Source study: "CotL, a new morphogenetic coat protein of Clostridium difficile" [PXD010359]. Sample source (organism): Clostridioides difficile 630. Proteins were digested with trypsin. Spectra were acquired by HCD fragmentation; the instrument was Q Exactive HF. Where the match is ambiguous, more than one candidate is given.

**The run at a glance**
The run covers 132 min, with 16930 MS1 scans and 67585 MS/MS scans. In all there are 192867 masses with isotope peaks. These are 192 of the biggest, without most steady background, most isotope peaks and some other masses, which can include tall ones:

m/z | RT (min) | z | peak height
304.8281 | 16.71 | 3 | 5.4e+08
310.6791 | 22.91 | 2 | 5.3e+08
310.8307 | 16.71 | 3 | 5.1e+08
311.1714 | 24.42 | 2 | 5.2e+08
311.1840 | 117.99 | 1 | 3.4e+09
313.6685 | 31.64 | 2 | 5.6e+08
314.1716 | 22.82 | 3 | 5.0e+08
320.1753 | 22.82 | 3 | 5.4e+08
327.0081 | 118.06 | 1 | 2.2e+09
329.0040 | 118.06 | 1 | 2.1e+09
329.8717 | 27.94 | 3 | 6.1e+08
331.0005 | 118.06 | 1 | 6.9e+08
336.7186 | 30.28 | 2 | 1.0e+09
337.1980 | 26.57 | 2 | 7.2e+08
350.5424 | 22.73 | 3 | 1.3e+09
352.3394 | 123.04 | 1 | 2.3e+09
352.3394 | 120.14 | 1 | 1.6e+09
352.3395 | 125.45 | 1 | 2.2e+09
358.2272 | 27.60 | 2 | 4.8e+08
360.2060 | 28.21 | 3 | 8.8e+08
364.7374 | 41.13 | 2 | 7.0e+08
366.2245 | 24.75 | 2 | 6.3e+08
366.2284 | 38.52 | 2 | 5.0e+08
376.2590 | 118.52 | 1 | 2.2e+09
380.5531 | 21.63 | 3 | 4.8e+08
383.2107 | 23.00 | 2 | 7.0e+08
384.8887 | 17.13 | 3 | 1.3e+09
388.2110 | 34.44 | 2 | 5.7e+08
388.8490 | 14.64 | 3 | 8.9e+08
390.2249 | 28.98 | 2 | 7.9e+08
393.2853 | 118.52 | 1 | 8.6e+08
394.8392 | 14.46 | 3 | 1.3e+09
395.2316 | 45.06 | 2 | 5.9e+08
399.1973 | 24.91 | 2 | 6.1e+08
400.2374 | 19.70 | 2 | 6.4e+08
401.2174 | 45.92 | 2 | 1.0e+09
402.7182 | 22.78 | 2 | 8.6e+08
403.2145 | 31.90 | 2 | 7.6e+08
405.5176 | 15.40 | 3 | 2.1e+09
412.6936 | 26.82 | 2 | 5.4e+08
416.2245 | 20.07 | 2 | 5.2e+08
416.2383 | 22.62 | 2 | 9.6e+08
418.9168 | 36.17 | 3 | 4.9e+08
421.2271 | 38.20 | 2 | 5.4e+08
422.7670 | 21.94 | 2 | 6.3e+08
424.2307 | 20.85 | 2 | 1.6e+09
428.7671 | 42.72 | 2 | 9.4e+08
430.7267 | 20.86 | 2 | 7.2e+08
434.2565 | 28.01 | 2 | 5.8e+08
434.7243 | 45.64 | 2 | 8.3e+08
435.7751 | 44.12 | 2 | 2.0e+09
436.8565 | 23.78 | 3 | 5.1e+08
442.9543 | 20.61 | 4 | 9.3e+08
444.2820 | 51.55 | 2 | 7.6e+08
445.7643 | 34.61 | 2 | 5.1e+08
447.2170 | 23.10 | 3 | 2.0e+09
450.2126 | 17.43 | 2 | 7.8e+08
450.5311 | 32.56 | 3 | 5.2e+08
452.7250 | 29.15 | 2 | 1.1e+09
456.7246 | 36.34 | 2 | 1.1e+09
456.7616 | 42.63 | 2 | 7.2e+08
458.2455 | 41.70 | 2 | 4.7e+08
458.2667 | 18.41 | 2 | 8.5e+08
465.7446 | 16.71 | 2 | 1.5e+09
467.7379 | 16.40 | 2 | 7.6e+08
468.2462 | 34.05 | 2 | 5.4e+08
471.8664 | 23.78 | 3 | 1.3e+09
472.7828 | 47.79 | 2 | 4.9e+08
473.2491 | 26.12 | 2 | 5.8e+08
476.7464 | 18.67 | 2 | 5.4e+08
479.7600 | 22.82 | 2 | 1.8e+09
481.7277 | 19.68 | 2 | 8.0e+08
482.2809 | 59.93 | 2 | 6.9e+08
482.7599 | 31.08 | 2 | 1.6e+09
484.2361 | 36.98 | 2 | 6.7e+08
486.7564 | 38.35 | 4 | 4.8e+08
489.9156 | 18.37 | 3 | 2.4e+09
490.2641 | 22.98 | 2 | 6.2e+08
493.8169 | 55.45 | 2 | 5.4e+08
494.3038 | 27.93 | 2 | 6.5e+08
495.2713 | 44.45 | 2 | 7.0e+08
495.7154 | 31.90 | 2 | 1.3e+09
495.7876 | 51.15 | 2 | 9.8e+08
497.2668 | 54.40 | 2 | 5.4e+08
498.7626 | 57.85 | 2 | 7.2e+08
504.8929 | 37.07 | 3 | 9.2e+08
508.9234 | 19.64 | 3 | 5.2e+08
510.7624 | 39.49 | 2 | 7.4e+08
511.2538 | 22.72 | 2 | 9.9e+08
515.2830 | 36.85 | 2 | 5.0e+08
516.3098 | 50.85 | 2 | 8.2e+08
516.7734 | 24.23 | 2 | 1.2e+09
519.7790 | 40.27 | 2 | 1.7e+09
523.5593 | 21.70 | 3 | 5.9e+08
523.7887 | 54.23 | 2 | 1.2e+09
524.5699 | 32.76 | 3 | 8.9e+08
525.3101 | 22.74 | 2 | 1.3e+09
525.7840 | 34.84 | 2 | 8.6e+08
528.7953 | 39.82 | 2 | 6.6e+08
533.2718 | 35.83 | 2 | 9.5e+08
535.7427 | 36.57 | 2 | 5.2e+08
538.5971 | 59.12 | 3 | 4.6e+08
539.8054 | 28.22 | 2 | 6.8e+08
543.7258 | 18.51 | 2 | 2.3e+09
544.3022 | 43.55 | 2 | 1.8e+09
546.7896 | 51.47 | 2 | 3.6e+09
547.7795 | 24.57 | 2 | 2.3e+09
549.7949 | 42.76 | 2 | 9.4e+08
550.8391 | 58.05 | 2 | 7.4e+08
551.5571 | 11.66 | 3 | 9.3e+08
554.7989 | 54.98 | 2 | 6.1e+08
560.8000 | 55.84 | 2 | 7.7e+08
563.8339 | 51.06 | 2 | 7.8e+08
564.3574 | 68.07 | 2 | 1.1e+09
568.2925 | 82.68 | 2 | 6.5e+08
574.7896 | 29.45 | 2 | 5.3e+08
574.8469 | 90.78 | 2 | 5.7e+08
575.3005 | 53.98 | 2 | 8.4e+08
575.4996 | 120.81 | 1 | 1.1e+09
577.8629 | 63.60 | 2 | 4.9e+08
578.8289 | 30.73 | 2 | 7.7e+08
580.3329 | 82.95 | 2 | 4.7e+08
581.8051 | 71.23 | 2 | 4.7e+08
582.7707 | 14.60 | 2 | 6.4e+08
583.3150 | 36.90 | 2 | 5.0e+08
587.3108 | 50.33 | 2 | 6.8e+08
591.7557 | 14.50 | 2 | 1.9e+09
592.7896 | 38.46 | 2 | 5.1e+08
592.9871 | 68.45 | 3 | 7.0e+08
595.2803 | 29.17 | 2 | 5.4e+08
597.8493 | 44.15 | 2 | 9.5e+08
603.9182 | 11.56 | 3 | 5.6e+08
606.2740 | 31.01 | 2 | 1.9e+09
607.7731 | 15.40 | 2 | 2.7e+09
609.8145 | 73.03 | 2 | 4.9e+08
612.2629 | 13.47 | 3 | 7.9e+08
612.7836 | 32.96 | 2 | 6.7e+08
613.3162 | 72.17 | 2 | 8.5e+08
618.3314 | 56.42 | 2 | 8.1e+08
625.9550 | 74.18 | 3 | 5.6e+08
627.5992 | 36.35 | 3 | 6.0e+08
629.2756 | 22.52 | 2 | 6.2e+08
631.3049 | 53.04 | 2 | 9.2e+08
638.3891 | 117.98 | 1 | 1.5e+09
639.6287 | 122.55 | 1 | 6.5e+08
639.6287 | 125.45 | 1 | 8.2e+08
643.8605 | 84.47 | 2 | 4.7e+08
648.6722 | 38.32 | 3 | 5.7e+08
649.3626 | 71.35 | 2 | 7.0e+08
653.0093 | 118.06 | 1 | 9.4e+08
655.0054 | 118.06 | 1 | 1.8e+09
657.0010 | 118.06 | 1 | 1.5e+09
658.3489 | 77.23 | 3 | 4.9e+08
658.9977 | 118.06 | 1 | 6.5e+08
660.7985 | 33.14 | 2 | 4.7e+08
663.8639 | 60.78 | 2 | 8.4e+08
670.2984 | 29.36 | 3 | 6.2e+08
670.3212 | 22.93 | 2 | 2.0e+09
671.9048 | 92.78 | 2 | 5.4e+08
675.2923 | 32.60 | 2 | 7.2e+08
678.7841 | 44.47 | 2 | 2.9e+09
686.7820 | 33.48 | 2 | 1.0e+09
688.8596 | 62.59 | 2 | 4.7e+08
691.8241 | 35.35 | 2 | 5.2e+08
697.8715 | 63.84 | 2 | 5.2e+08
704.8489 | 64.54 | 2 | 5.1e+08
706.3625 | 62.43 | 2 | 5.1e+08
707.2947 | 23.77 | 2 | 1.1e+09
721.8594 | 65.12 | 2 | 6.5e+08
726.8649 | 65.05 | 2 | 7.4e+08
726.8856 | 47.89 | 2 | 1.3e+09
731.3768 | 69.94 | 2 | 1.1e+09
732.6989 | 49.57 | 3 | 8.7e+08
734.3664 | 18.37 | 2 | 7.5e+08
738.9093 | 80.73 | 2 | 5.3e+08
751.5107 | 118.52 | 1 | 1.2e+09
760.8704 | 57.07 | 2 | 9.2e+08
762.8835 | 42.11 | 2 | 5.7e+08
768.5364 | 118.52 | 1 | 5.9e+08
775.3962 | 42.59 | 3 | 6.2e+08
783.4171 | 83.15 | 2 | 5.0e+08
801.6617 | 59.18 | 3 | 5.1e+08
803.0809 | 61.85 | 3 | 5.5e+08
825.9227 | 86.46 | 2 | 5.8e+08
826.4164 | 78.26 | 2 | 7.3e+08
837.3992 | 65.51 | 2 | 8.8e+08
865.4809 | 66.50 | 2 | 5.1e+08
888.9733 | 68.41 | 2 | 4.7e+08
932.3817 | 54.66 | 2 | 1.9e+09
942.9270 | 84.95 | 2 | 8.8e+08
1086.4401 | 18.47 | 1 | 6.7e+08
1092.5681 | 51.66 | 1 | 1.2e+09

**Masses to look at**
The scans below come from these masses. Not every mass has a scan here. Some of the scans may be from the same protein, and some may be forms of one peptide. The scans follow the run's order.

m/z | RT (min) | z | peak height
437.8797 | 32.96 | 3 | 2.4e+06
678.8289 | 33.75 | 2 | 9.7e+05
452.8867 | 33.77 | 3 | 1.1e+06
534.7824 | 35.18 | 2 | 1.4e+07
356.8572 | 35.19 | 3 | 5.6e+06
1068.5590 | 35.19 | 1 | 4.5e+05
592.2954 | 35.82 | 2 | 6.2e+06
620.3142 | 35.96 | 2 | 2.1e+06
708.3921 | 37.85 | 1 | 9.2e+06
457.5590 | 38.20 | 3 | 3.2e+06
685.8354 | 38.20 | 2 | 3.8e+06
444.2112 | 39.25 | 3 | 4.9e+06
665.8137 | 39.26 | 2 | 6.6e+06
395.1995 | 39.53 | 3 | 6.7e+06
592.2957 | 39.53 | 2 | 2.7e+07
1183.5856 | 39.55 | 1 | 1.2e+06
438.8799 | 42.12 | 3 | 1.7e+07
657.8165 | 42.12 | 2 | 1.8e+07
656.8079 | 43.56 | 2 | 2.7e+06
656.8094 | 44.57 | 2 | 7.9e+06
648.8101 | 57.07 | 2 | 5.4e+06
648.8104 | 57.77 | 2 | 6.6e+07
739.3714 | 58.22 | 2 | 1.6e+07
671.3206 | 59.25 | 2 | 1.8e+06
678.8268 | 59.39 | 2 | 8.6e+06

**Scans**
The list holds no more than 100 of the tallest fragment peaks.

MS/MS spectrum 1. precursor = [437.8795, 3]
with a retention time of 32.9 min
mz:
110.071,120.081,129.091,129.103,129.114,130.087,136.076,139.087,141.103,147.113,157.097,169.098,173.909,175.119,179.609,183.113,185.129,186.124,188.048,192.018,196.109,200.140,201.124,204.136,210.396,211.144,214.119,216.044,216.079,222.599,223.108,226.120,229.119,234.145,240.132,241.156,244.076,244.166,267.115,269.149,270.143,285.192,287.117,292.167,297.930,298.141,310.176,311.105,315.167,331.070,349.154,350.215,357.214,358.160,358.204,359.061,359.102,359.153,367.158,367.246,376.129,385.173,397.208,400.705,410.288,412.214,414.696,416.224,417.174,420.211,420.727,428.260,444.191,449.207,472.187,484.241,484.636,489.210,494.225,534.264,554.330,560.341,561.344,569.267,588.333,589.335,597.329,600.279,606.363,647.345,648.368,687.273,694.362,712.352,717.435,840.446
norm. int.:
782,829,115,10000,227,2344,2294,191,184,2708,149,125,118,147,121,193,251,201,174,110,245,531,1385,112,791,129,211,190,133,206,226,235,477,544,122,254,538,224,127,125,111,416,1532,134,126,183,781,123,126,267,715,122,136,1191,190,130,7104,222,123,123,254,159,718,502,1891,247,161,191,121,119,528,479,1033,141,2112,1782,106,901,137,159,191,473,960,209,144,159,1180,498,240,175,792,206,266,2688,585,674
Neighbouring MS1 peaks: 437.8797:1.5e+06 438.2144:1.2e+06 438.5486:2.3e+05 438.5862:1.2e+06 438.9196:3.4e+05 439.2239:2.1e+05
Identified fragments: y1 +K at 147.113, y2 +Y at 310.176, y3 +S at 397.208, y4 +S at 484.241, y5 +L at 597.329, y6 +D at 712.352, y7 +K at 840.446, y7 2+ at 420.727, b3 +M[+15.9949]ND[-18.0106] at 359.102, b4 +I at 472.187, b5 +K at 600.279, b6 2+ +D at 358.160, b7 2+ +L at 414.696, y1-H2O at 129.103, y1-NH3 at 130.087, y2-H2O at 292.167, y7-NH3 2+ at 412.214, b2-H2O at 244.076, b6-H2O 2+ at 349.154, b8-H2O 2+ at 449.207, a4 at 444.191, LS-H2O internal at 183.113, LS internal at 201.124, DL internal at 229.119, IKD internal at 357.214, imm. Y at 136.076
Peptide call: M[+15.9949]ND[-18.0106]IKDLSSYK
Estimated confidence: 70%
Runners-up: another sequence or form 30%
From: Alpha-subunit of electron transfer flavoprotein (etfA1, Q188I8), if the peptide is right

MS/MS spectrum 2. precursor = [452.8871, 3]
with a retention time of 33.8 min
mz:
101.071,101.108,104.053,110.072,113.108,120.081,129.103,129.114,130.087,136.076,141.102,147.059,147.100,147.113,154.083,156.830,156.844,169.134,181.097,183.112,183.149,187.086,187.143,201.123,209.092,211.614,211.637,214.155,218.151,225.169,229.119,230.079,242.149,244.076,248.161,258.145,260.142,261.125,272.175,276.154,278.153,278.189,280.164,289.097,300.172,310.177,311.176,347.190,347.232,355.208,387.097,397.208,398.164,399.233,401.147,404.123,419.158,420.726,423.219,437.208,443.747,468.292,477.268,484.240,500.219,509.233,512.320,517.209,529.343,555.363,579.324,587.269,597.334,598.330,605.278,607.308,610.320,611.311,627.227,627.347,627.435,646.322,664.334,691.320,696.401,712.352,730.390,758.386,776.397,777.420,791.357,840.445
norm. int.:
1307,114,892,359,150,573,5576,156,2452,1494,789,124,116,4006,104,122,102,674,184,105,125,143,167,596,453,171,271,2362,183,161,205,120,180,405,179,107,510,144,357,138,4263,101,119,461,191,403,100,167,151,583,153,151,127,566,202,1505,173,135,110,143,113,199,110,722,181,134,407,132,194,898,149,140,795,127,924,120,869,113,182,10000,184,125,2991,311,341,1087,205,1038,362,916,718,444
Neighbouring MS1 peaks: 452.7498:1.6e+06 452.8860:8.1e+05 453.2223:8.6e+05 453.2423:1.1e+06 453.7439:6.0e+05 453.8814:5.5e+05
Identified fragments: y1 +K at 147.113, y2 +Y at 310.177, y3 +S at 397.208, y4 +S at 484.240, y6 +DL at 712.352, y7 +K at 840.445, y7 2+ at 420.726, y8 2+ +I at 477.268, b2 +[+43.0058]-MN at 289.097, b3 +D at 404.123, b4 +I at 517.209, b7 2+ +KDL at 437.208, y1-H2O at 129.103, y1-NH3 at 130.087, b3-NH3 at 387.097, a1 at 147.059, imm. K at 101.108, imm. M at 104.053, imm. Y at 136.076
Peptide call: [+43.0058]-MNDIKDLSSYK
Estimated confidence: 85%
Runners-up: another sequence or form 15%
From: Alpha-subunit of electron transfer flavoprotein (etfA1, Q188I8)

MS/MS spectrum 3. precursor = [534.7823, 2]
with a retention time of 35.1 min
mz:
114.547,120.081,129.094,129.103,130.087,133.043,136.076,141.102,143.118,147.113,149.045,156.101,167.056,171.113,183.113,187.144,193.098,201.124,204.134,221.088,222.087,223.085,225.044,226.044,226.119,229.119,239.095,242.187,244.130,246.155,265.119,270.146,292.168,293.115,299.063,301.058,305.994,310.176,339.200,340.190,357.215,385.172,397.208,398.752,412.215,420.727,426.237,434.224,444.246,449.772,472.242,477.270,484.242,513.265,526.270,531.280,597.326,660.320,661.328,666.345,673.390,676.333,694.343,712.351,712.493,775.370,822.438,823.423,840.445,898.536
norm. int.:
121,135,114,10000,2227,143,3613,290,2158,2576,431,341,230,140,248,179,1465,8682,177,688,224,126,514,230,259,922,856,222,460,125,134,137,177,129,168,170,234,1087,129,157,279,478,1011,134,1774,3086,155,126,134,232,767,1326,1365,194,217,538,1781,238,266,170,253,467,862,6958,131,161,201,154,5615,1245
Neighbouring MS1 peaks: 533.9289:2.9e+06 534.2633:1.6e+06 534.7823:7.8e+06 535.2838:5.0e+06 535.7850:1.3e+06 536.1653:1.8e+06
Compared with scan 2, this peptide measures about 288.09 Da lighter. Shared peaks include scan 2's y1, y2, y3, y4, y6, y7, y7 2+ and y8 2+. Shifted by that mass: scan 2's b4 to 229.119 (b2 here).
Identified fragments: y1 +K at 147.113, y2 +Y at 310.176, y3 +S at 397.208, y4 +S at 484.242, y5 +L at 597.326, y6 +D at 712.351, y7 +K at 840.445, y7 2+ at 420.727, y8 2+ +I at 477.270, b2 +DI at 229.119, b3 +K at 357.215, b4 +D at 472.242, y1-H2O at 129.103, y1-NH3 at 130.087, y2-H2O at 292.168, y6-H2O at 694.343, y7-H2O at 822.438, y7-NH3 at 823.423, y7-NH3 2+ at 412.215, b3-H2O at 339.200, b3-NH3 at 340.190, a2 at 201.124, a4 at 444.246, precursor-NH3 2+ at 526.270, IK internal at 242.187, KD internal at 244.130, imm. Y at 136.076
Peptide call: DIKDLSSYK
Estimated confidence: 99%
From: Alpha-subunit of electron transfer flavoprotein (etfA1, Q188I8)

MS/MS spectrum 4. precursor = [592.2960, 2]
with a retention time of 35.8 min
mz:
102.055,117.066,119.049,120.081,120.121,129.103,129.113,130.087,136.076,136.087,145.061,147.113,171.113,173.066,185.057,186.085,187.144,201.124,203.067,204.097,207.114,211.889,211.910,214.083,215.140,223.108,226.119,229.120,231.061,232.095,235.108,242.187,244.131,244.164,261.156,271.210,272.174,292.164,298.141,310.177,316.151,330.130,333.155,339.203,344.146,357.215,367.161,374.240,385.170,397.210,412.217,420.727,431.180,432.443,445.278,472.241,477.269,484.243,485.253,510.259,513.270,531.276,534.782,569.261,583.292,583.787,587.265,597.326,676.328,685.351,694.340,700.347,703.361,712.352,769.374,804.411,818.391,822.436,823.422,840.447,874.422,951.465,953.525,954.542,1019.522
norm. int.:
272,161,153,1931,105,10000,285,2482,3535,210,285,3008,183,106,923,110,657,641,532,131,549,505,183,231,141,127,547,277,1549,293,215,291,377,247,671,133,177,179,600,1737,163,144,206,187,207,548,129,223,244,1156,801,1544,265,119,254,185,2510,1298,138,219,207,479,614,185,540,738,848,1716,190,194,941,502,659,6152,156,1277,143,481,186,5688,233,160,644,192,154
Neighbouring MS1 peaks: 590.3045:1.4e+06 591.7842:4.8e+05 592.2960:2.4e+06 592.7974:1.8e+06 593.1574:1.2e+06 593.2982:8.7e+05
Relative to scan 3, this peptide measures about 115.03 Da heavier. Shared peaks include that scan's y2, y3, y4, y5, y6, y7, y7 2+ and y8 2+. Moved by the same mass: that scan's b2 to 344.146 (b3 here), b3 to 472.241 (b4 here), b4 to 587.265 (b5 here).
Identified fragments: y1 +K at 147.113, y2 +Y at 310.177, y3 +S at 397.210, y4 +S at 484.243, y5 +L at 597.326, y6 +D at 712.352, y7 +K at 840.447, y7 2+ at 420.727, y8 +I at 953.525, y8 2+ at 477.269, y9 2+ +D at 534.782, b2 +N[+0.9840]D at 231.061, b3 +I at 344.146, b4 +K at 472.241, b5 +D at 587.265, b6 +L at 700.347, b8 +SS at 874.422, y1-H2O at 129.103, y1-NH3 at 130.087, y2-H2O at 292.164, y6-H2O at 694.340, y7-H2O at 822.436, y7-NH3 at 823.422, y7-NH3 2+ at 412.217, b5-H2O at 569.261, b7-H2O at 769.374, a2 at 203.067, a3 at 316.151, precursor-H2O 2+ at 583.292, precursor-NH3 2+ at 583.787, LS internal at 201.124, DI internal at 229.120, IK internal at 242.187, KD internal at 244.131, DIK internal at 357.215, imm. Y at 136.076
Peptide call: N[+0.9840]DIKDLSSYK
Estimated confidence: 99%
From: Alpha-subunit of electron transfer flavoprotein (etfA1, Q188I8)

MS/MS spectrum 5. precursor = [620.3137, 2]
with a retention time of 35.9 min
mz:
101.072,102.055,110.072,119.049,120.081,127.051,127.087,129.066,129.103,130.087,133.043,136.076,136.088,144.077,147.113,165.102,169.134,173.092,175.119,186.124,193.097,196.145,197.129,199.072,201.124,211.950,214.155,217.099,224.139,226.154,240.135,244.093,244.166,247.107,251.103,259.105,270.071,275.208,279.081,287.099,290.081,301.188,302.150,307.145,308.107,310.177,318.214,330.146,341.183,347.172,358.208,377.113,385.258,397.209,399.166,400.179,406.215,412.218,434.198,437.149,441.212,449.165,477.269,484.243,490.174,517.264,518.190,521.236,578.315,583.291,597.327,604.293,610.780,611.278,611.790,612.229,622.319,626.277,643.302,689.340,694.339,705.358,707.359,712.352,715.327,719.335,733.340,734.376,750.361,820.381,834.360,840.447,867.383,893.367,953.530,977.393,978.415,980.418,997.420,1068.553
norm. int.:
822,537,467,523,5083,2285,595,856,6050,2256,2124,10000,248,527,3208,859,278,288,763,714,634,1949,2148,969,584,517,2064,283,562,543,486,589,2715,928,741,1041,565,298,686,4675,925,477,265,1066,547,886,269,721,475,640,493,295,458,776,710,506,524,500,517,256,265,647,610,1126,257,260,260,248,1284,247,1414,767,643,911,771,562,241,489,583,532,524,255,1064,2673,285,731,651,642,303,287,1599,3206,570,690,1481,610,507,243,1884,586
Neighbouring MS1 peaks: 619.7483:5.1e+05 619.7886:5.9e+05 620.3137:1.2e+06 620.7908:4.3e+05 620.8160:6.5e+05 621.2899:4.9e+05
Compared with scan 4, the neutral mass is about 56.04 Da heavier. Recurring here: that scan's y2, y3, y4, y5, y6, y7, y8 and y8 2+. Shifted by that mass: scan 4's b2 to 287.099, b3 to 400.179, b5 to 643.302.
Identified fragments: y1 +K at 147.113, y2 +Y at 310.177, y3 +S at 397.209, y4 +S at 484.243, y5 +L at 597.327, y6 +D at 712.352, y7 +K at 840.447, y8 +I at 953.530, y8 2+ at 477.269, y9 +D at 1068.553, b2 +[+57.0215]-ND at 287.099, b3 +I at 400.179, b5 +KD at 643.302, y1-H2O at 129.103, y1-NH3 at 130.087, y6-H2O at 694.339, y7-NH3 2+ at 412.218, b2-NH3 at 270.071, b5-NH3 at 626.277, a1 at 144.077, a2 at 259.105, imm. Y at 136.076
Peptide call: [+57.0215]-NDIKDLSSYK
Estimated confidence: 85%
Runners-up: another sequence or form 15%
From: Alpha-subunit of electron transfer flavoprotein (etfA1, Q188I8)

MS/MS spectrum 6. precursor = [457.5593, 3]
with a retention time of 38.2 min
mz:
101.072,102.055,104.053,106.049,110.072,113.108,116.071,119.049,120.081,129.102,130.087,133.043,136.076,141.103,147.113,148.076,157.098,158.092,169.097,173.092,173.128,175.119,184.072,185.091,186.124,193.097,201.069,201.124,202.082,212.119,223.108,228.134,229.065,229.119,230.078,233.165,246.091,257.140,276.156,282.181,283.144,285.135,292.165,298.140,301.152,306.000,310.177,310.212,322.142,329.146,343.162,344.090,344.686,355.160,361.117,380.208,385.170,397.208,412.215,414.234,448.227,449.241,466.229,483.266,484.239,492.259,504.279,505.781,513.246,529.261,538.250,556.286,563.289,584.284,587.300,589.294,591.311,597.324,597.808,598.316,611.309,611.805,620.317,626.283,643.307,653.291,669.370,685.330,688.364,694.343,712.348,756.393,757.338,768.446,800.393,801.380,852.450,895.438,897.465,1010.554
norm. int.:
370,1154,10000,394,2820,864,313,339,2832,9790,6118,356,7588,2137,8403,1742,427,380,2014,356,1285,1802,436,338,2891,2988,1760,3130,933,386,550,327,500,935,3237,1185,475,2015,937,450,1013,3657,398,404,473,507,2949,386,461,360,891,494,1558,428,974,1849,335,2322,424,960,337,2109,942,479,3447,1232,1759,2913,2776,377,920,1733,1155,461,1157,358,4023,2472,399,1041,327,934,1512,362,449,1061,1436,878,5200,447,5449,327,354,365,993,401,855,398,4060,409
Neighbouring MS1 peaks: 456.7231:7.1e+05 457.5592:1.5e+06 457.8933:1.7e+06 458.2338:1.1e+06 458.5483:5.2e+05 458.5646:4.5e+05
Against scan 2, this peptide measures about 14.02 Da heavier. Shared peaks include scan 2's y1, y2, y3, y4 and y6.
Identified fragments: y1 +K at 147.113, y2 +Y at 310.177, y3 +S at 397.208, y4 +S at 484.239, y5 +L at 597.324, y6 +D at 712.348, y7 +K[+57.0215] at 897.465, y7 2+ at 449.241, y8 +I at 1010.554, y8 2+ at 505.781, y9 2+ +D at 563.289, y10 2+ +N at 620.317, b2 +MN at 246.091, b3 +D at 361.117, y1-H2O at 129.102, y1-NH3 at 130.087, y2-H2O at 292.165, y4-H2O at 466.229, y6-H2O at 694.343, y10-H2O 2+ at 611.309, y10-NH3 2+ at 611.805, b2-NH3 at 229.065, b3-NH3 at 344.090, LS-CO internal at 173.128, LS internal at 201.124, ND-CO internal at 202.082, DI internal at 229.119, ND internal at 230.078, K[+57.0215]D internal at 301.152, NDI internal at 343.162, DIK[+57.0215] internal at 414.234, DIK[+57.0215]D internal at 529.261, imm. M at 104.053, imm. Y at 136.076
Peptide call: MNDIK[+57.0215]DLSSYK
Estimated confidence: 90%
From: Alpha-subunit of electron transfer flavoprotein (etfA1, Q188I8)

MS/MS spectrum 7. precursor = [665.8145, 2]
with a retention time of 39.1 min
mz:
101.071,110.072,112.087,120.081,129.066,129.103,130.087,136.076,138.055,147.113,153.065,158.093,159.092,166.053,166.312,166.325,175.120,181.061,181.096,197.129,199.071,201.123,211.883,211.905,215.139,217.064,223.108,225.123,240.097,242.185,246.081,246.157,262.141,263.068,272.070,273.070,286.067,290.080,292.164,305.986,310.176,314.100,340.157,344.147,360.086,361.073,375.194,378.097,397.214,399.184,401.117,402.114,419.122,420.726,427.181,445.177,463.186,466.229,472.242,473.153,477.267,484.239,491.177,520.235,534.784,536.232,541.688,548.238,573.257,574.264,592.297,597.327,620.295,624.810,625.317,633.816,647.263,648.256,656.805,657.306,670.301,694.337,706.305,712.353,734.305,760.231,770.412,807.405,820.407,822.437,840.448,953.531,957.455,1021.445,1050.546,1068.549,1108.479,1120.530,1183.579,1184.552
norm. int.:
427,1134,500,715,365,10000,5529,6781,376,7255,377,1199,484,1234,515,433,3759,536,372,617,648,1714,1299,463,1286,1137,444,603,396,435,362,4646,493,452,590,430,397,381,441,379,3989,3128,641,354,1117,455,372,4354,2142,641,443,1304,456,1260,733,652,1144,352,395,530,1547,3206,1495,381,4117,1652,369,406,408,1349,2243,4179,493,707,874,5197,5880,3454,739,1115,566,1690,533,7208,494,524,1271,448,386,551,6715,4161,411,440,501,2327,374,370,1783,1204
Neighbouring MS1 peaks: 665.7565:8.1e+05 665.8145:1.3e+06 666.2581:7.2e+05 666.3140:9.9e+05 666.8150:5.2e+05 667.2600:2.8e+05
Against scan 6, this peptide measures about 40.04 Da lighter. Recurring here: scan 6's y1, y2, y3, y4, y5 and y6.
Identified fragments: y1 +K at 147.113, y2 +Y at 310.176, y3 +S at 397.214, y4 +S at 484.239, y5 +L at 597.327, y6 +D at 712.353, y7 +K at 840.448, y7 2+ at 420.726, y8 +I at 953.531, y8 2+ at 477.267, y9 +D at 1068.549, y9 2+ at 534.784, y10 +N[+0.9840] at 1183.579, y10 2+ at 592.297, b2 +M[+15.9949]N[+0.9840] at 263.068, b3 +D at 378.097, b4 +I at 491.177, b6 +KD at 734.305, b9 +LSS at 1021.445, y1-H2O at 129.103, y1-NH3 at 130.087, y2-H2O at 292.164, y4-H2O at 466.229, y6-H2O at 694.337, y7-H2O at 822.437, y9-H2O at 1050.546, b2-CH4SO at 199.071, b3-CH4SO at 314.100, b3-H2O at 360.086, b3-NH3 at 361.073, b4-CH4SO at 427.181, b6-CH4SO at 670.301, b9-CH4SO at 957.455, a4 at 463.186, a6 at 706.305, precursor-CH4SO 2+ at 633.816, precursor-H2O 2+ at 656.805, precursor-NH3 2+ at 657.306, LS internal at 201.123, IK internal at 242.185, N[+0.9840]DI internal at 344.147, N[+0.9840]DIK internal at 472.242, imm. Y at 136.076
Peptide call: M[+15.9949]N[+0.9840]DIKDLSSYK
Estimated confidence: 99%
From: Alpha-subunit of electron transfer flavoprotein (etfA1, Q188I8)

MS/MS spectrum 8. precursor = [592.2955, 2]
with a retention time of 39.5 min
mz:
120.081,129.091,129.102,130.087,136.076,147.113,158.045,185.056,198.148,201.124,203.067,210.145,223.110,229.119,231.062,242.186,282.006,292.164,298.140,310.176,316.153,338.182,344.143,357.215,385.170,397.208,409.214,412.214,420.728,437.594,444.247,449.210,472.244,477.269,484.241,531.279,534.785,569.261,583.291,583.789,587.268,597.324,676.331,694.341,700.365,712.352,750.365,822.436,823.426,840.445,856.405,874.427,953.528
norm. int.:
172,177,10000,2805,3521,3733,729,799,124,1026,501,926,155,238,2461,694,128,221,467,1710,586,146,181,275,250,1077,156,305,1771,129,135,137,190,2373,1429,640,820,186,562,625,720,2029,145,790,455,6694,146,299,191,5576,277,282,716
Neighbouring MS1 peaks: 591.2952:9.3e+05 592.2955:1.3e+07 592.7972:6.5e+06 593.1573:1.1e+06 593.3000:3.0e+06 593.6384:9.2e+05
Same precursor as scan 4, but 4 min later. The peaks in common include that scan's y4, y5, y6, y7, y7 2+, y8, y8 2+ and y9 2+.
Identified fragments: y1 +K at 147.113, y2 +Y at 310.176, y3 +S at 397.208, y4 +S at 484.241, y5 +L at 597.324, y6 +D at 712.352, y7 +K at 840.445, y7 2+ at 420.728, y8 +I at 953.528, y8 2+ at 477.269, y9 2+ +D at 534.785, b2 +N[+0.9840]D at 231.062, b3 +I at 344.143, b4 +K at 472.244, b5 +D at 587.268, y1-H2O at 129.102, y1-NH3 at 130.087, y2-H2O at 292.164, y6-H2O at 694.341, y7-H2O at 822.436, y7-NH3 at 823.426, y7-NH3 2+ at 412.214, b5-H2O at 569.261, b8-H2O at 856.405, a2 at 203.067, a3 at 316.153, a4 at 444.247, precursor-H2O 2+ at 583.291, precursor-NH3 2+ at 583.789, LS internal at 201.124, DI internal at 229.119, IK internal at 242.186, DIK internal at 357.215, imm. Y at 136.076
Peptide call: N[+0.9840]DIKDLSSYK
Estimated confidence: 99%
From: Alpha-subunit of electron transfer flavoprotein (etfA1, Q188I8)

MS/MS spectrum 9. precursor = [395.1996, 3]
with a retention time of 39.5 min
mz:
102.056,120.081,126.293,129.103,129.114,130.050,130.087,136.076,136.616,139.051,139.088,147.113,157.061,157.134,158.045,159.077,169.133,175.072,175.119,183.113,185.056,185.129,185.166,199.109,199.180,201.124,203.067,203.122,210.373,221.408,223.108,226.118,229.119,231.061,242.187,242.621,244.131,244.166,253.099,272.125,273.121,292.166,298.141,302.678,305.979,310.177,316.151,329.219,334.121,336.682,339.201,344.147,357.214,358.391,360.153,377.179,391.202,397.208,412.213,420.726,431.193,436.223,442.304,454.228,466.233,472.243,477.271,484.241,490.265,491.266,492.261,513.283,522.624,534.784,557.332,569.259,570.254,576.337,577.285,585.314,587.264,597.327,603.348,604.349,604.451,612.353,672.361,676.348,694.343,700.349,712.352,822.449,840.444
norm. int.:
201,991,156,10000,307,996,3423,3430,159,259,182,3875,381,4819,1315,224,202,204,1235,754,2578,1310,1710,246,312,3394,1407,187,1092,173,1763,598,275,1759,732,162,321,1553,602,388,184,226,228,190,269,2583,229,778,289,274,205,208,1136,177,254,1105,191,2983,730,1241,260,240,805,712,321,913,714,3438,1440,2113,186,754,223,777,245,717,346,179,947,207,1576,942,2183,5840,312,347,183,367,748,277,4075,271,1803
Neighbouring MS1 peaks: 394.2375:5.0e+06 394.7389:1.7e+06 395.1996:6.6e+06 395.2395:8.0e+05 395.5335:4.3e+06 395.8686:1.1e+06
The same neutral mass as scan 4, in a different charge state, but 4 min later. Recurring here: scan 4's y3, y4, y5, y6, y7, y7 2+, y8 2+ and y9 2+.
Identified fragments: y1 +K at 147.113, y2 +Y at 310.177, y3 +S at 397.208, y3 2+ at 199.109, y4 +S at 484.241, y4 2+ at 242.621, y5 +L at 597.327, y6 +D at 712.352, y7 +K at 840.444, y7 2+ at 420.726, y8 2+ +I at 477.271, y9 2+ +D at 534.784, b2 +N[+0.9840]D at 231.061, b3 +I at 344.147, b4 +K at 472.243, b5 +D at 587.264, b6 +L at 700.349, y1-H2O at 129.103, y1-NH3 at 130.087, y2-H2O at 292.166, y4-H2O at 466.233, y6-H2O at 694.343, y7-H2O at 822.449, y7-NH3 2+ at 412.213, b4-H2O at 454.228, b5-H2O at 569.259, a2 at 203.067, a3 at 316.151, a6 at 672.361, DIK internal at 357.214, imm. Y at 136.076
Peptide call: N[+0.9840]DIKDLSSYK
Estimated confidence: 99%
From: Alpha-subunit of electron transfer flavoprotein (etfA1, Q188I8)

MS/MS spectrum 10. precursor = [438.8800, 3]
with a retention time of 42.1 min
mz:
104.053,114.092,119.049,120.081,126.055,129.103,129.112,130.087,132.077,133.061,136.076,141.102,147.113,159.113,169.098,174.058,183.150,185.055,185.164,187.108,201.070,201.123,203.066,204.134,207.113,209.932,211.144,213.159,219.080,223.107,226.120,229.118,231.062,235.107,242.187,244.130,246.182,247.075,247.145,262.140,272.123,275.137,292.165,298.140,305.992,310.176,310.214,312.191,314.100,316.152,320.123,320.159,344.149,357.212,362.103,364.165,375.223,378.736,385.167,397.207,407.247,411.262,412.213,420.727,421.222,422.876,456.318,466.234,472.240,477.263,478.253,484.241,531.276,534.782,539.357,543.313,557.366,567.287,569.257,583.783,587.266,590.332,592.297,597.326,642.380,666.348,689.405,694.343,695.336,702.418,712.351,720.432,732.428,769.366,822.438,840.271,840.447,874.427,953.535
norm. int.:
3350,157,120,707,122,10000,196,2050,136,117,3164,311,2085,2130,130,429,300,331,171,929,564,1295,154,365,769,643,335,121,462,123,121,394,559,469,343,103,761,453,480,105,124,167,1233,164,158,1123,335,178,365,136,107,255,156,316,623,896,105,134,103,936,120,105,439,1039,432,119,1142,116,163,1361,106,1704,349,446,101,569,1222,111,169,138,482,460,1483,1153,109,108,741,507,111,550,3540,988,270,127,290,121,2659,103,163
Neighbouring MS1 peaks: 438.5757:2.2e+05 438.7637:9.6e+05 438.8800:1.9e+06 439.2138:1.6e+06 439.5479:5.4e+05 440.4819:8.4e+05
Against scan 7, this peptide measures about 16.00 Da lighter. Recurring here: scan 7's y5, y6, y7, y7 2+, y8, y8 2+, y9 2+ and y10 2+. Shifted by that mass: that scan's b2 to 247.075, b3 to 362.103.
Identified fragments: y1 +K at 147.113, y2 +Y at 310.176, y3 +S at 397.207, y4 +S at 484.241, y5 +L at 597.326, y6 +D at 712.351, y7 +K at 840.447, y7 2+ at 420.727, y8 +I at 953.535, y8 2+ at 477.263, y9 2+ +D at 534.782, y10 2+ +N[+0.9840] at 592.297, b2 +MN[+0.9840] at 247.075, b3 +D at 362.103, y1-H2O at 129.103, y1-NH3 at 130.087, y2-H2O at 292.165, y4-H2O at 466.234, y6-H2O at 694.343, y7-H2O at 822.438, y7-NH3 2+ at 412.213, y10-NH3 2+ at 583.783, a2 at 219.080, LS internal at 201.123, N[+0.9840]D-CO internal at 203.066, DI internal at 229.118, N[+0.9840]D internal at 231.062, IK internal at 242.187, KD internal at 244.130, DLS-H2O internal at 298.140, DLS internal at 316.152, DIK internal at 357.212, N[+0.9840]DIK internal at 472.240, imm. M at 104.053, imm. Y at 136.076
Peptide call: MN[+0.9840]DIKDLSSYK
Estimated confidence: 99%
From: Alpha-subunit of electron transfer flavoprotein (etfA1, Q188I8)

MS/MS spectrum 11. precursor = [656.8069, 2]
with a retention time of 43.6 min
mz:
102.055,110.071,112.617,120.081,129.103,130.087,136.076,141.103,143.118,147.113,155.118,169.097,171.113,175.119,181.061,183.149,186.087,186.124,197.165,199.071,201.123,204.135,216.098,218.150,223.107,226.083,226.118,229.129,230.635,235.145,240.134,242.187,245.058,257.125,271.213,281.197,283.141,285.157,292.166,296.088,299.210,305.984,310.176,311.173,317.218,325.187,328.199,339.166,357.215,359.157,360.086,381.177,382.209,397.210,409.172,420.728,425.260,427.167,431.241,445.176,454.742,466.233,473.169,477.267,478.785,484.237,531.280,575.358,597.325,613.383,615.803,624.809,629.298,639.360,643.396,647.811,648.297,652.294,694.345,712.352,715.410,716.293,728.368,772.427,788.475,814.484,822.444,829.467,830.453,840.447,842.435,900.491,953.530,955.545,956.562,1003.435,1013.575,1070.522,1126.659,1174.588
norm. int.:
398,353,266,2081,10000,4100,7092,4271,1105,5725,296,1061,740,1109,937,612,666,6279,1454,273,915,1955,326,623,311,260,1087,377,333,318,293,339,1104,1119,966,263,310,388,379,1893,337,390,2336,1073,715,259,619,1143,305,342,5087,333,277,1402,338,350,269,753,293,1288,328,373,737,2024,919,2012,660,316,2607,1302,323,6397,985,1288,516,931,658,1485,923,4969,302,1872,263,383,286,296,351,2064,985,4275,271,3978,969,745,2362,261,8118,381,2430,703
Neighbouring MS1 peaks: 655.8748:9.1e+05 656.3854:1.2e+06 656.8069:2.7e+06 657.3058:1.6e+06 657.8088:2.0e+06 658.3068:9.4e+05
Against scan 7, this peptide measures about 18.02 Da lighter. Recurring here: scan 7's y3, y4, y5, y6, y7, y7 2+, y8 and y8 2+. Shifted by that mass: scan 7's b2 to 245.058, b3 to 360.086, b4 to 473.169, b6 to 716.293, b9 to 1003.435.
Identified fragments: y1 +K at 147.113, y2 +Y at 310.176, y3 +S at 397.210, y4 +S at 484.237, y5 +L at 597.325, y6 +D at 712.352, y7 +K at 840.447, y7 2+ at 420.728, y8 +I at 953.530, y8 2+ at 477.267, b2 +M[+15.9949]N[-17.0265] at 245.058, b3 +D at 360.086, b4 +I at 473.169, b6 +KD at 716.293, b9 +LSS at 1003.435, y1-H2O at 129.103, y1-NH3 at 130.087, y2-H2O at 292.166, y4-H2O at 466.233, y6-H2O at 694.345, y7-H2O at 822.444, b2-CH4SO at 181.061, b3-CH4SO at 296.088, b4-CH4SO at 409.172, b6-CH4SO at 652.294, a4 at 445.176, precursor-CH4SO 2+ at 624.809, precursor-NH3 2+ at 648.297, DIK internal at 357.215, imm. Y at 136.076
Peptide call: M[+15.9949]N[-17.0265]DIKDLSSYK
Estimated confidence: 75%
Runners-up: another sequence or form 25%
From: Alpha-subunit of electron transfer flavoprotein (etfA1, Q188I8), if the peptide is right

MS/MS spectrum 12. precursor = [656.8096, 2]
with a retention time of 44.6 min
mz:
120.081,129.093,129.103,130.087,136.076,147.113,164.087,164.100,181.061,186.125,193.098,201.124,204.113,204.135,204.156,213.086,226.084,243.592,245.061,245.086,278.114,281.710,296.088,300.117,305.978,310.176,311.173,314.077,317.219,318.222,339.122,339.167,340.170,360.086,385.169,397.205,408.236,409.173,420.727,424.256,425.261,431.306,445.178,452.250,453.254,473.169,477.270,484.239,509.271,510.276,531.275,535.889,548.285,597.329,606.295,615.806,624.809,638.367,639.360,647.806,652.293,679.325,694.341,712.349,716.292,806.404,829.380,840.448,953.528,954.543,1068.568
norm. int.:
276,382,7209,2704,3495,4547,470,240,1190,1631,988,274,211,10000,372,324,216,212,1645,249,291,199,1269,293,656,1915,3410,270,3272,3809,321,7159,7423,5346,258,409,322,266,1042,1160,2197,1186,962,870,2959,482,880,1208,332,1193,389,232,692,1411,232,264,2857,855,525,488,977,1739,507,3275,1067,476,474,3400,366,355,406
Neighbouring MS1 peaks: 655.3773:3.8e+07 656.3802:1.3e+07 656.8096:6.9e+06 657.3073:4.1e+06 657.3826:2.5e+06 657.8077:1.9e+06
Compared with scan 7, the neutral mass is about 18.01 Da lighter. Shared peaks include scan 7's y4, y5, y6, y7, y7 2+, y8, y8 2+ and y9. Moved by the same mass: that scan's b2 to 245.061, b3 to 360.086, b4 to 473.169, b6 to 716.292.
Identified fragments: y1 +K at 147.113, y2 +Y at 310.176, y3 +S at 397.205, y4 +S at 484.239, y5 +L at 597.329, y6 +D at 712.349, y7 +K at 840.448, y7 2+ at 420.727, y8 +I at 953.528, y8 2+ at 477.270, y9 +D at 1068.568, b2 +M[+15.9949]N[-17.0265] at 245.061, b3 +D at 360.086, b4 +I at 473.169, b6 +KD at 716.292, b7 +L at 829.380, y1-H2O at 129.103, y1-NH3 at 130.087, y6-H2O at 694.341, b2-CH4SO at 181.061, b3-CH4SO at 296.088, b4-CH4SO at 409.173, b6-CH4SO at 652.293, a4 at 445.178, precursor-CH4SO 2+ at 624.809, precursor-H2O 2+ at 647.806, imm. Y at 136.076
Peptide call: M[+15.9949]N[-17.0265]DIKDLSSYK
Estimated confidence: 90%
From: Alpha-subunit of electron transfer flavoprotein (etfA1, Q188I8)

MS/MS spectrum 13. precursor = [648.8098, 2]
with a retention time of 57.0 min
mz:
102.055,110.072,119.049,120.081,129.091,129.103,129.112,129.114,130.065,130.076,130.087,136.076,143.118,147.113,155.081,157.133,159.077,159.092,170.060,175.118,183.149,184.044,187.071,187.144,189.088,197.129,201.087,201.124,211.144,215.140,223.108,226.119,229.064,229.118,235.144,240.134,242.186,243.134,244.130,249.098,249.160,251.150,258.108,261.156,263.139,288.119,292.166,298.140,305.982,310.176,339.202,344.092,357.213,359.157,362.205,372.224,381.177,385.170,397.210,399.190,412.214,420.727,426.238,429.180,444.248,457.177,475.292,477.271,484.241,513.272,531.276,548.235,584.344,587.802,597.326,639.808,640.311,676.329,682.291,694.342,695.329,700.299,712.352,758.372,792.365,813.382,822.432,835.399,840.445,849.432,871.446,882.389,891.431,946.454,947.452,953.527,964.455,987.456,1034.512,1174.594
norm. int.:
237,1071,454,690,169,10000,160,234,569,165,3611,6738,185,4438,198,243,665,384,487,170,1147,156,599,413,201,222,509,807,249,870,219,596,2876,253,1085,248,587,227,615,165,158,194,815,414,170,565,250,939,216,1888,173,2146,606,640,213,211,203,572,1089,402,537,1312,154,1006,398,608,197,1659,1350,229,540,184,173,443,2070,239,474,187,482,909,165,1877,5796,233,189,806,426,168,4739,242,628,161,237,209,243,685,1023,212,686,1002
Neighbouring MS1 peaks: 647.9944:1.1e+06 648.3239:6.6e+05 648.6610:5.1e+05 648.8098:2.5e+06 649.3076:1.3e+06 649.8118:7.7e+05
Against scan 12, the neutral mass is about 16.00 Da lighter. Recurring here: scan 12's y3, y4, y5, y6, y7, y7 2+, y8 and y8 2+. Shifted by that mass: scan 12's b2 to 229.064, b3 to 344.092, b4 to 457.177, b6 to 700.299, b7 to 813.382.
Identified fragments: y1 +K at 147.113, y2 +Y at 310.176, y3 +S at 397.210, y4 +S at 484.241, y5 +L at 597.326, y6 +D at 712.352, y7 +K at 840.445, y7 2+ at 420.727, y8 +I at 953.527, y8 2+ at 477.271, b2 +MN[-17.0265] at 229.064, b3 +D at 344.092, b4 +I at 457.177, b6 +KD at 700.299, b7 +L at 813.382, b9 +SS at 987.456, y1-H2O at 129.103, y1-NH3 at 130.087, y2-H2O at 292.166, y6-H2O at 694.342, y6-NH3 at 695.329, y7-H2O at 822.432, y7-NH3 2+ at 412.214, b6-H2O at 682.291, a4 at 429.180, precursor-H2O 2+ at 639.808, LS internal at 201.124, DI internal at 229.118, IK internal at 242.186, KD internal at 244.130, DIK internal at 357.213, KDLS internal at 444.248, imm. Y at 136.076
Peptide call: MN[-17.0265]DIKDLSSYK
Estimated confidence: 70%
Runners-up: another sequence or form 30%
From: Alpha-subunit of electron transfer flavoprotein (etfA1, Q188I8), if the peptide is right

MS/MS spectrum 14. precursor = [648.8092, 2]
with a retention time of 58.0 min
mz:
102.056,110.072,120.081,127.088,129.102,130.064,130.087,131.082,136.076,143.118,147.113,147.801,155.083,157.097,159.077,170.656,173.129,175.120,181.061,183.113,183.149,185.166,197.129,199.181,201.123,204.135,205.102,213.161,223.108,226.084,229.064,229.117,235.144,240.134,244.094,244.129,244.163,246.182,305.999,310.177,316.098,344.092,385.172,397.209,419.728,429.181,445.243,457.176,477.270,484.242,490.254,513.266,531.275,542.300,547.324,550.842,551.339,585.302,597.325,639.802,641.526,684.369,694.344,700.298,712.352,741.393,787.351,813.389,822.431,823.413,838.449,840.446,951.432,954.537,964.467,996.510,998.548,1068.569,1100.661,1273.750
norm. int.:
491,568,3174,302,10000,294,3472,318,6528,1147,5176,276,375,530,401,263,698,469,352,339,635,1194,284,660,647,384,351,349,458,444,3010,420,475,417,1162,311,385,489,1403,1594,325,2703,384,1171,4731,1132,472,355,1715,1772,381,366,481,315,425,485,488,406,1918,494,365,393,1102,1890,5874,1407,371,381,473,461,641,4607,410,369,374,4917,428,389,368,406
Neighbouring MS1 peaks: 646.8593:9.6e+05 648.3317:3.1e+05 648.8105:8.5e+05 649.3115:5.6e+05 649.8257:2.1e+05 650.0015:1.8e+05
Relative to scan 12, the neutral mass is about 16.00 Da lighter. Recurring here: that scan's y2, y3, y4, y5, y6, y7, y8 2+ and y9. Moved by the same mass: scan 12's b2 to 229.064, b3 to 344.092, b4 to 457.176, b6 to 700.298, b7 to 813.389.
Identified fragments: y1 +K at 147.113, y2 +Y at 310.177, y3 +S at 397.209, y4 +S at 484.242, y5 +L at 597.325, y6 +D at 712.352, y7 +K at 840.446, y8 2+ +I at 477.270, y9 +D at 1068.569, b2 +MN[-17.0265] at 229.064, b3 +D at 344.092, b4 +I at 457.176, b6 +KD at 700.298, b7 +L at 813.389, y1-H2O at 129.102, y1-NH3 at 130.087, y6-H2O at 694.344, y7-H2O at 822.431, a3 at 316.098, a4 at 429.181, precursor-H2O 2+ at 639.802, LS-CO internal at 173.129, LS-H2O internal at 183.113, LS internal at 201.123, DI internal at 229.117, KD internal at 244.129, imm. Y at 136.076
Peptide call: MN[-17.0265]DIKDLSSYK
Estimated confidence: 70%
Runners-up: another sequence or form 30%
From: Alpha-subunit of electron transfer flavoprotein (etfA1, Q188I8), if the peptide is right

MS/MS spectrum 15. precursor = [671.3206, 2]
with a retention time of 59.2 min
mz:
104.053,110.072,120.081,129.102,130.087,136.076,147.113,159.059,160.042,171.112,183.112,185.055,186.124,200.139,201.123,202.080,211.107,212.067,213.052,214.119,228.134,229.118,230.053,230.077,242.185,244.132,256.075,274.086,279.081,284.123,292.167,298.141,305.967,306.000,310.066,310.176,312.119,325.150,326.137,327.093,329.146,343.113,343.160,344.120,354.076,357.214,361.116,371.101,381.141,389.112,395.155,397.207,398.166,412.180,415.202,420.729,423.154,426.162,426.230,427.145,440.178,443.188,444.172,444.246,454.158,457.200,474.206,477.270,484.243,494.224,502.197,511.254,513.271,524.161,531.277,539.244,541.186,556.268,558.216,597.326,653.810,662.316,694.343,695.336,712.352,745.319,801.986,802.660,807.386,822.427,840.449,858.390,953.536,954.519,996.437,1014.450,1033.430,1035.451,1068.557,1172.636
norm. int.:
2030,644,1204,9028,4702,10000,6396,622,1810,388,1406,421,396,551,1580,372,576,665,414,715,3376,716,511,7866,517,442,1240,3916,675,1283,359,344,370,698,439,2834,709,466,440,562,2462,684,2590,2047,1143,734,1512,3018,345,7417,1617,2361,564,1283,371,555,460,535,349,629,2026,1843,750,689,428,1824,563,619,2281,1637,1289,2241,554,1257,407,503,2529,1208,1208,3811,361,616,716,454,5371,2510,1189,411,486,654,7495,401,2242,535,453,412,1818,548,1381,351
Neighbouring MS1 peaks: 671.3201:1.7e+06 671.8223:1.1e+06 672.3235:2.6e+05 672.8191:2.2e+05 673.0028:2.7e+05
Against scan 6, the neutral mass is about 29.03 Da lighter. Shared peaks include scan 6's y1, y2, y3, y4, y5 and y6.
Identified fragments: y1 +K at 147.113, y2 +Y at 310.176, y3 +S at 397.207, y4 +S at 484.243, y5 +L at 597.326, y6 +D at 712.352, y7 +K at 840.449, y7 2+ at 420.729, y8 +I at 953.536, y8 2+ at 477.270, y9 +D at 1068.557, b1 +[+27.9949]-M at 160.042, b2 +N at 274.086, b3 +D at 389.112, b4 +I at 502.197, b6 +KD at 745.319, y1-H2O at 129.102, y1-NH3 at 130.087, y2-H2O at 292.167, y6-H2O at 694.343, b2-H2O at 256.075, b3-H2O at 371.101, b9-H2O at 1014.450, a3 at 361.116, a4 at 474.206, precursor-H2O 2+ at 662.316, LS-H2O internal at 183.112, LS internal at 201.123, ND-CO internal at 202.080, DI internal at 229.118, ND internal at 230.077, IK internal at 242.185, NDI internal at 343.160, DIK internal at 357.214, KDLS internal at 444.246, imm. M at 104.053, imm. Y at 136.076
Peptide call: [+27.9949]-MNDIKDLSSYK
Estimated confidence: 90%
From: Alpha-subunit of electron transfer flavoprotein (etfA1, Q188I8)

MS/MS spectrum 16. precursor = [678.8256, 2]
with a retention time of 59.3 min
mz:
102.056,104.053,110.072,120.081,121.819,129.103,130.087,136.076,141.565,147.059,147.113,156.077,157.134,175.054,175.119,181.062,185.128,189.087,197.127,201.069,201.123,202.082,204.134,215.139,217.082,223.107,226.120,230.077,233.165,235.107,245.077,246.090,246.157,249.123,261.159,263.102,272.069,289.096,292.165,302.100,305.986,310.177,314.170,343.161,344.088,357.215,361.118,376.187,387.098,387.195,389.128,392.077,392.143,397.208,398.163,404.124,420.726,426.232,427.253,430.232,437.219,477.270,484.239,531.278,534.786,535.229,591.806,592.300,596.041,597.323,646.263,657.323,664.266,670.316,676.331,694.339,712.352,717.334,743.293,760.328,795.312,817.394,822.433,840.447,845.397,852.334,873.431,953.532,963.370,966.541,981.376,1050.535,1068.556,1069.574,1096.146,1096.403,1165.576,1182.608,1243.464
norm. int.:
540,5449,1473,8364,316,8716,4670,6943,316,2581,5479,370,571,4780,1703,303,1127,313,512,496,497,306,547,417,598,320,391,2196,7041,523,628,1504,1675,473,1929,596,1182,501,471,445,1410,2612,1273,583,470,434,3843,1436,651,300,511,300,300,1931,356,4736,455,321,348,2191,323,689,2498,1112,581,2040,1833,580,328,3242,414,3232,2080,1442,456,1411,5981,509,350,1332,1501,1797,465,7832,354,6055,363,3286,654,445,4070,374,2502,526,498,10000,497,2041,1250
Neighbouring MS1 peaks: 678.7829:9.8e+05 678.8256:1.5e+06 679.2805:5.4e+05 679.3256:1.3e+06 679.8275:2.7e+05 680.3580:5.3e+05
Same neutral mass as scan 2, at another charge, but 26 min later. Shared peaks include scan 2's y1, y2, y3, y4, y6, y7, y7 2+ and y8 2+.
Identified fragments: y1 +K at 147.113, y2 +Y at 310.177, y3 +S at 397.208, y4 +S at 484.239, y5 +L at 597.323, y6 +D at 712.352, y7 +K at 840.447, y7 2+ at 420.726, y8 +I at 953.532, y8 2+ at 477.270, y9 +D at 1068.556, y9 2+ at 534.786, y10 +N at 1182.608, y10 2+ at 591.806, b1 +[+43.0058]-M at 175.054, b2 +N at 289.096, b3 +D at 404.124, b6 +IKD at 760.328, b7 2+ +L at 437.219, y1-H2O at 129.103, y1-NH3 at 130.087, y2-H2O at 292.165, y6-H2O at 694.339, y7-H2O at 822.433, y9-H2O at 1050.535, y10-NH3 at 1165.576, b2-NH3 at 272.069, b3-NH3 at 387.098, b6-NH3 at 743.293, a1 at 147.059, precursor-NH3 2+ at 670.316, LS internal at 201.123, ND-CO internal at 202.082, ND internal at 230.077, NDI internal at 343.161, DIK internal at 357.215, imm. M at 104.053, imm. Y at 136.076
Peptide call: [+43.0058]-MNDIKDLSSYK
Estimated confidence: 90%
From: Alpha-subunit of electron transfer flavoprotein (etfA1, Q188I8)

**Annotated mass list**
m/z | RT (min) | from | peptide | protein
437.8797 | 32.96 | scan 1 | M[+15.9949]ND[-18.0106]IKDLSSYK (uncertain) | etfA1, if the peptide is right
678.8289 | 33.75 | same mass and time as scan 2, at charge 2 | [+43.0058]-MNDIKDLSSYK | etfA1
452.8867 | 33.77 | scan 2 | [+43.0058]-MNDIKDLSSYK | etfA1
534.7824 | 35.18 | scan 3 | DIKDLSSYK | etfA1
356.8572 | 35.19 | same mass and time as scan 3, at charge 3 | DIKDLSSYK | etfA1
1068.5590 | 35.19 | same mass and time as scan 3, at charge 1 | DIKDLSSYK | etfA1
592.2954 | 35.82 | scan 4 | N[+0.9840]DIKDLSSYK | etfA1
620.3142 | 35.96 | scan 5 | [+57.0215]-NDIKDLSSYK | etfA1
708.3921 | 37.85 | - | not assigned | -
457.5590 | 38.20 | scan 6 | MNDIK[+57.0215]DLSSYK | etfA1
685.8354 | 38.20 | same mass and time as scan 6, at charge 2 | MNDIK[+57.0215]DLSSYK | etfA1
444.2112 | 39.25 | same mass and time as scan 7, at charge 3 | M[+15.9949]N[+0.9840]DIKDLSSYK | etfA1
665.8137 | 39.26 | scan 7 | M[+15.9949]N[+0.9840]DIKDLSSYK | etfA1
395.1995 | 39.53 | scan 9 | N[+0.9840]DIKDLSSYK | etfA1
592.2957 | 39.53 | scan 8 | N[+0.9840]DIKDLSSYK | etfA1
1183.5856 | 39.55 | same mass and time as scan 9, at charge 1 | N[+0.9840]DIKDLSSYK | etfA1
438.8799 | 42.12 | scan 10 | MN[+0.9840]DIKDLSSYK | etfA1
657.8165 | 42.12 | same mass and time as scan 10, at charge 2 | MN[+0.9840]DIKDLSSYK | etfA1
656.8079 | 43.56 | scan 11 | M[+15.9949]N[-17.0265]DIKDLSSYK (uncertain) | etfA1, if the peptide is right
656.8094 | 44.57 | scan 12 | M[+15.9949]N[-17.0265]DIKDLSSYK | etfA1
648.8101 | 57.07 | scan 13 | MN[-17.0265]DIKDLSSYK (uncertain) | etfA1, if the peptide is right
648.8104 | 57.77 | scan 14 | MN[-17.0265]DIKDLSSYK (uncertain) | etfA1, if the peptide is right
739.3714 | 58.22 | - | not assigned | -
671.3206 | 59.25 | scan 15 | [+27.9949]-MNDIKDLSSYK | etfA1
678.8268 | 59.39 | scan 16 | [+43.0058]-MNDIKDLSSYK | etfA1

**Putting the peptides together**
- Scans 2, 3, 4, 5, 6, 7, 8, 9, 10, 12, 15 and 16: 3 peptides of Alpha-subunit of electron transfer flavoprotein (etfA1, Q188I8). These scans cover residues 1-11 of its 345 residues. Scans 1, 11, 13 and 14 may belong here too.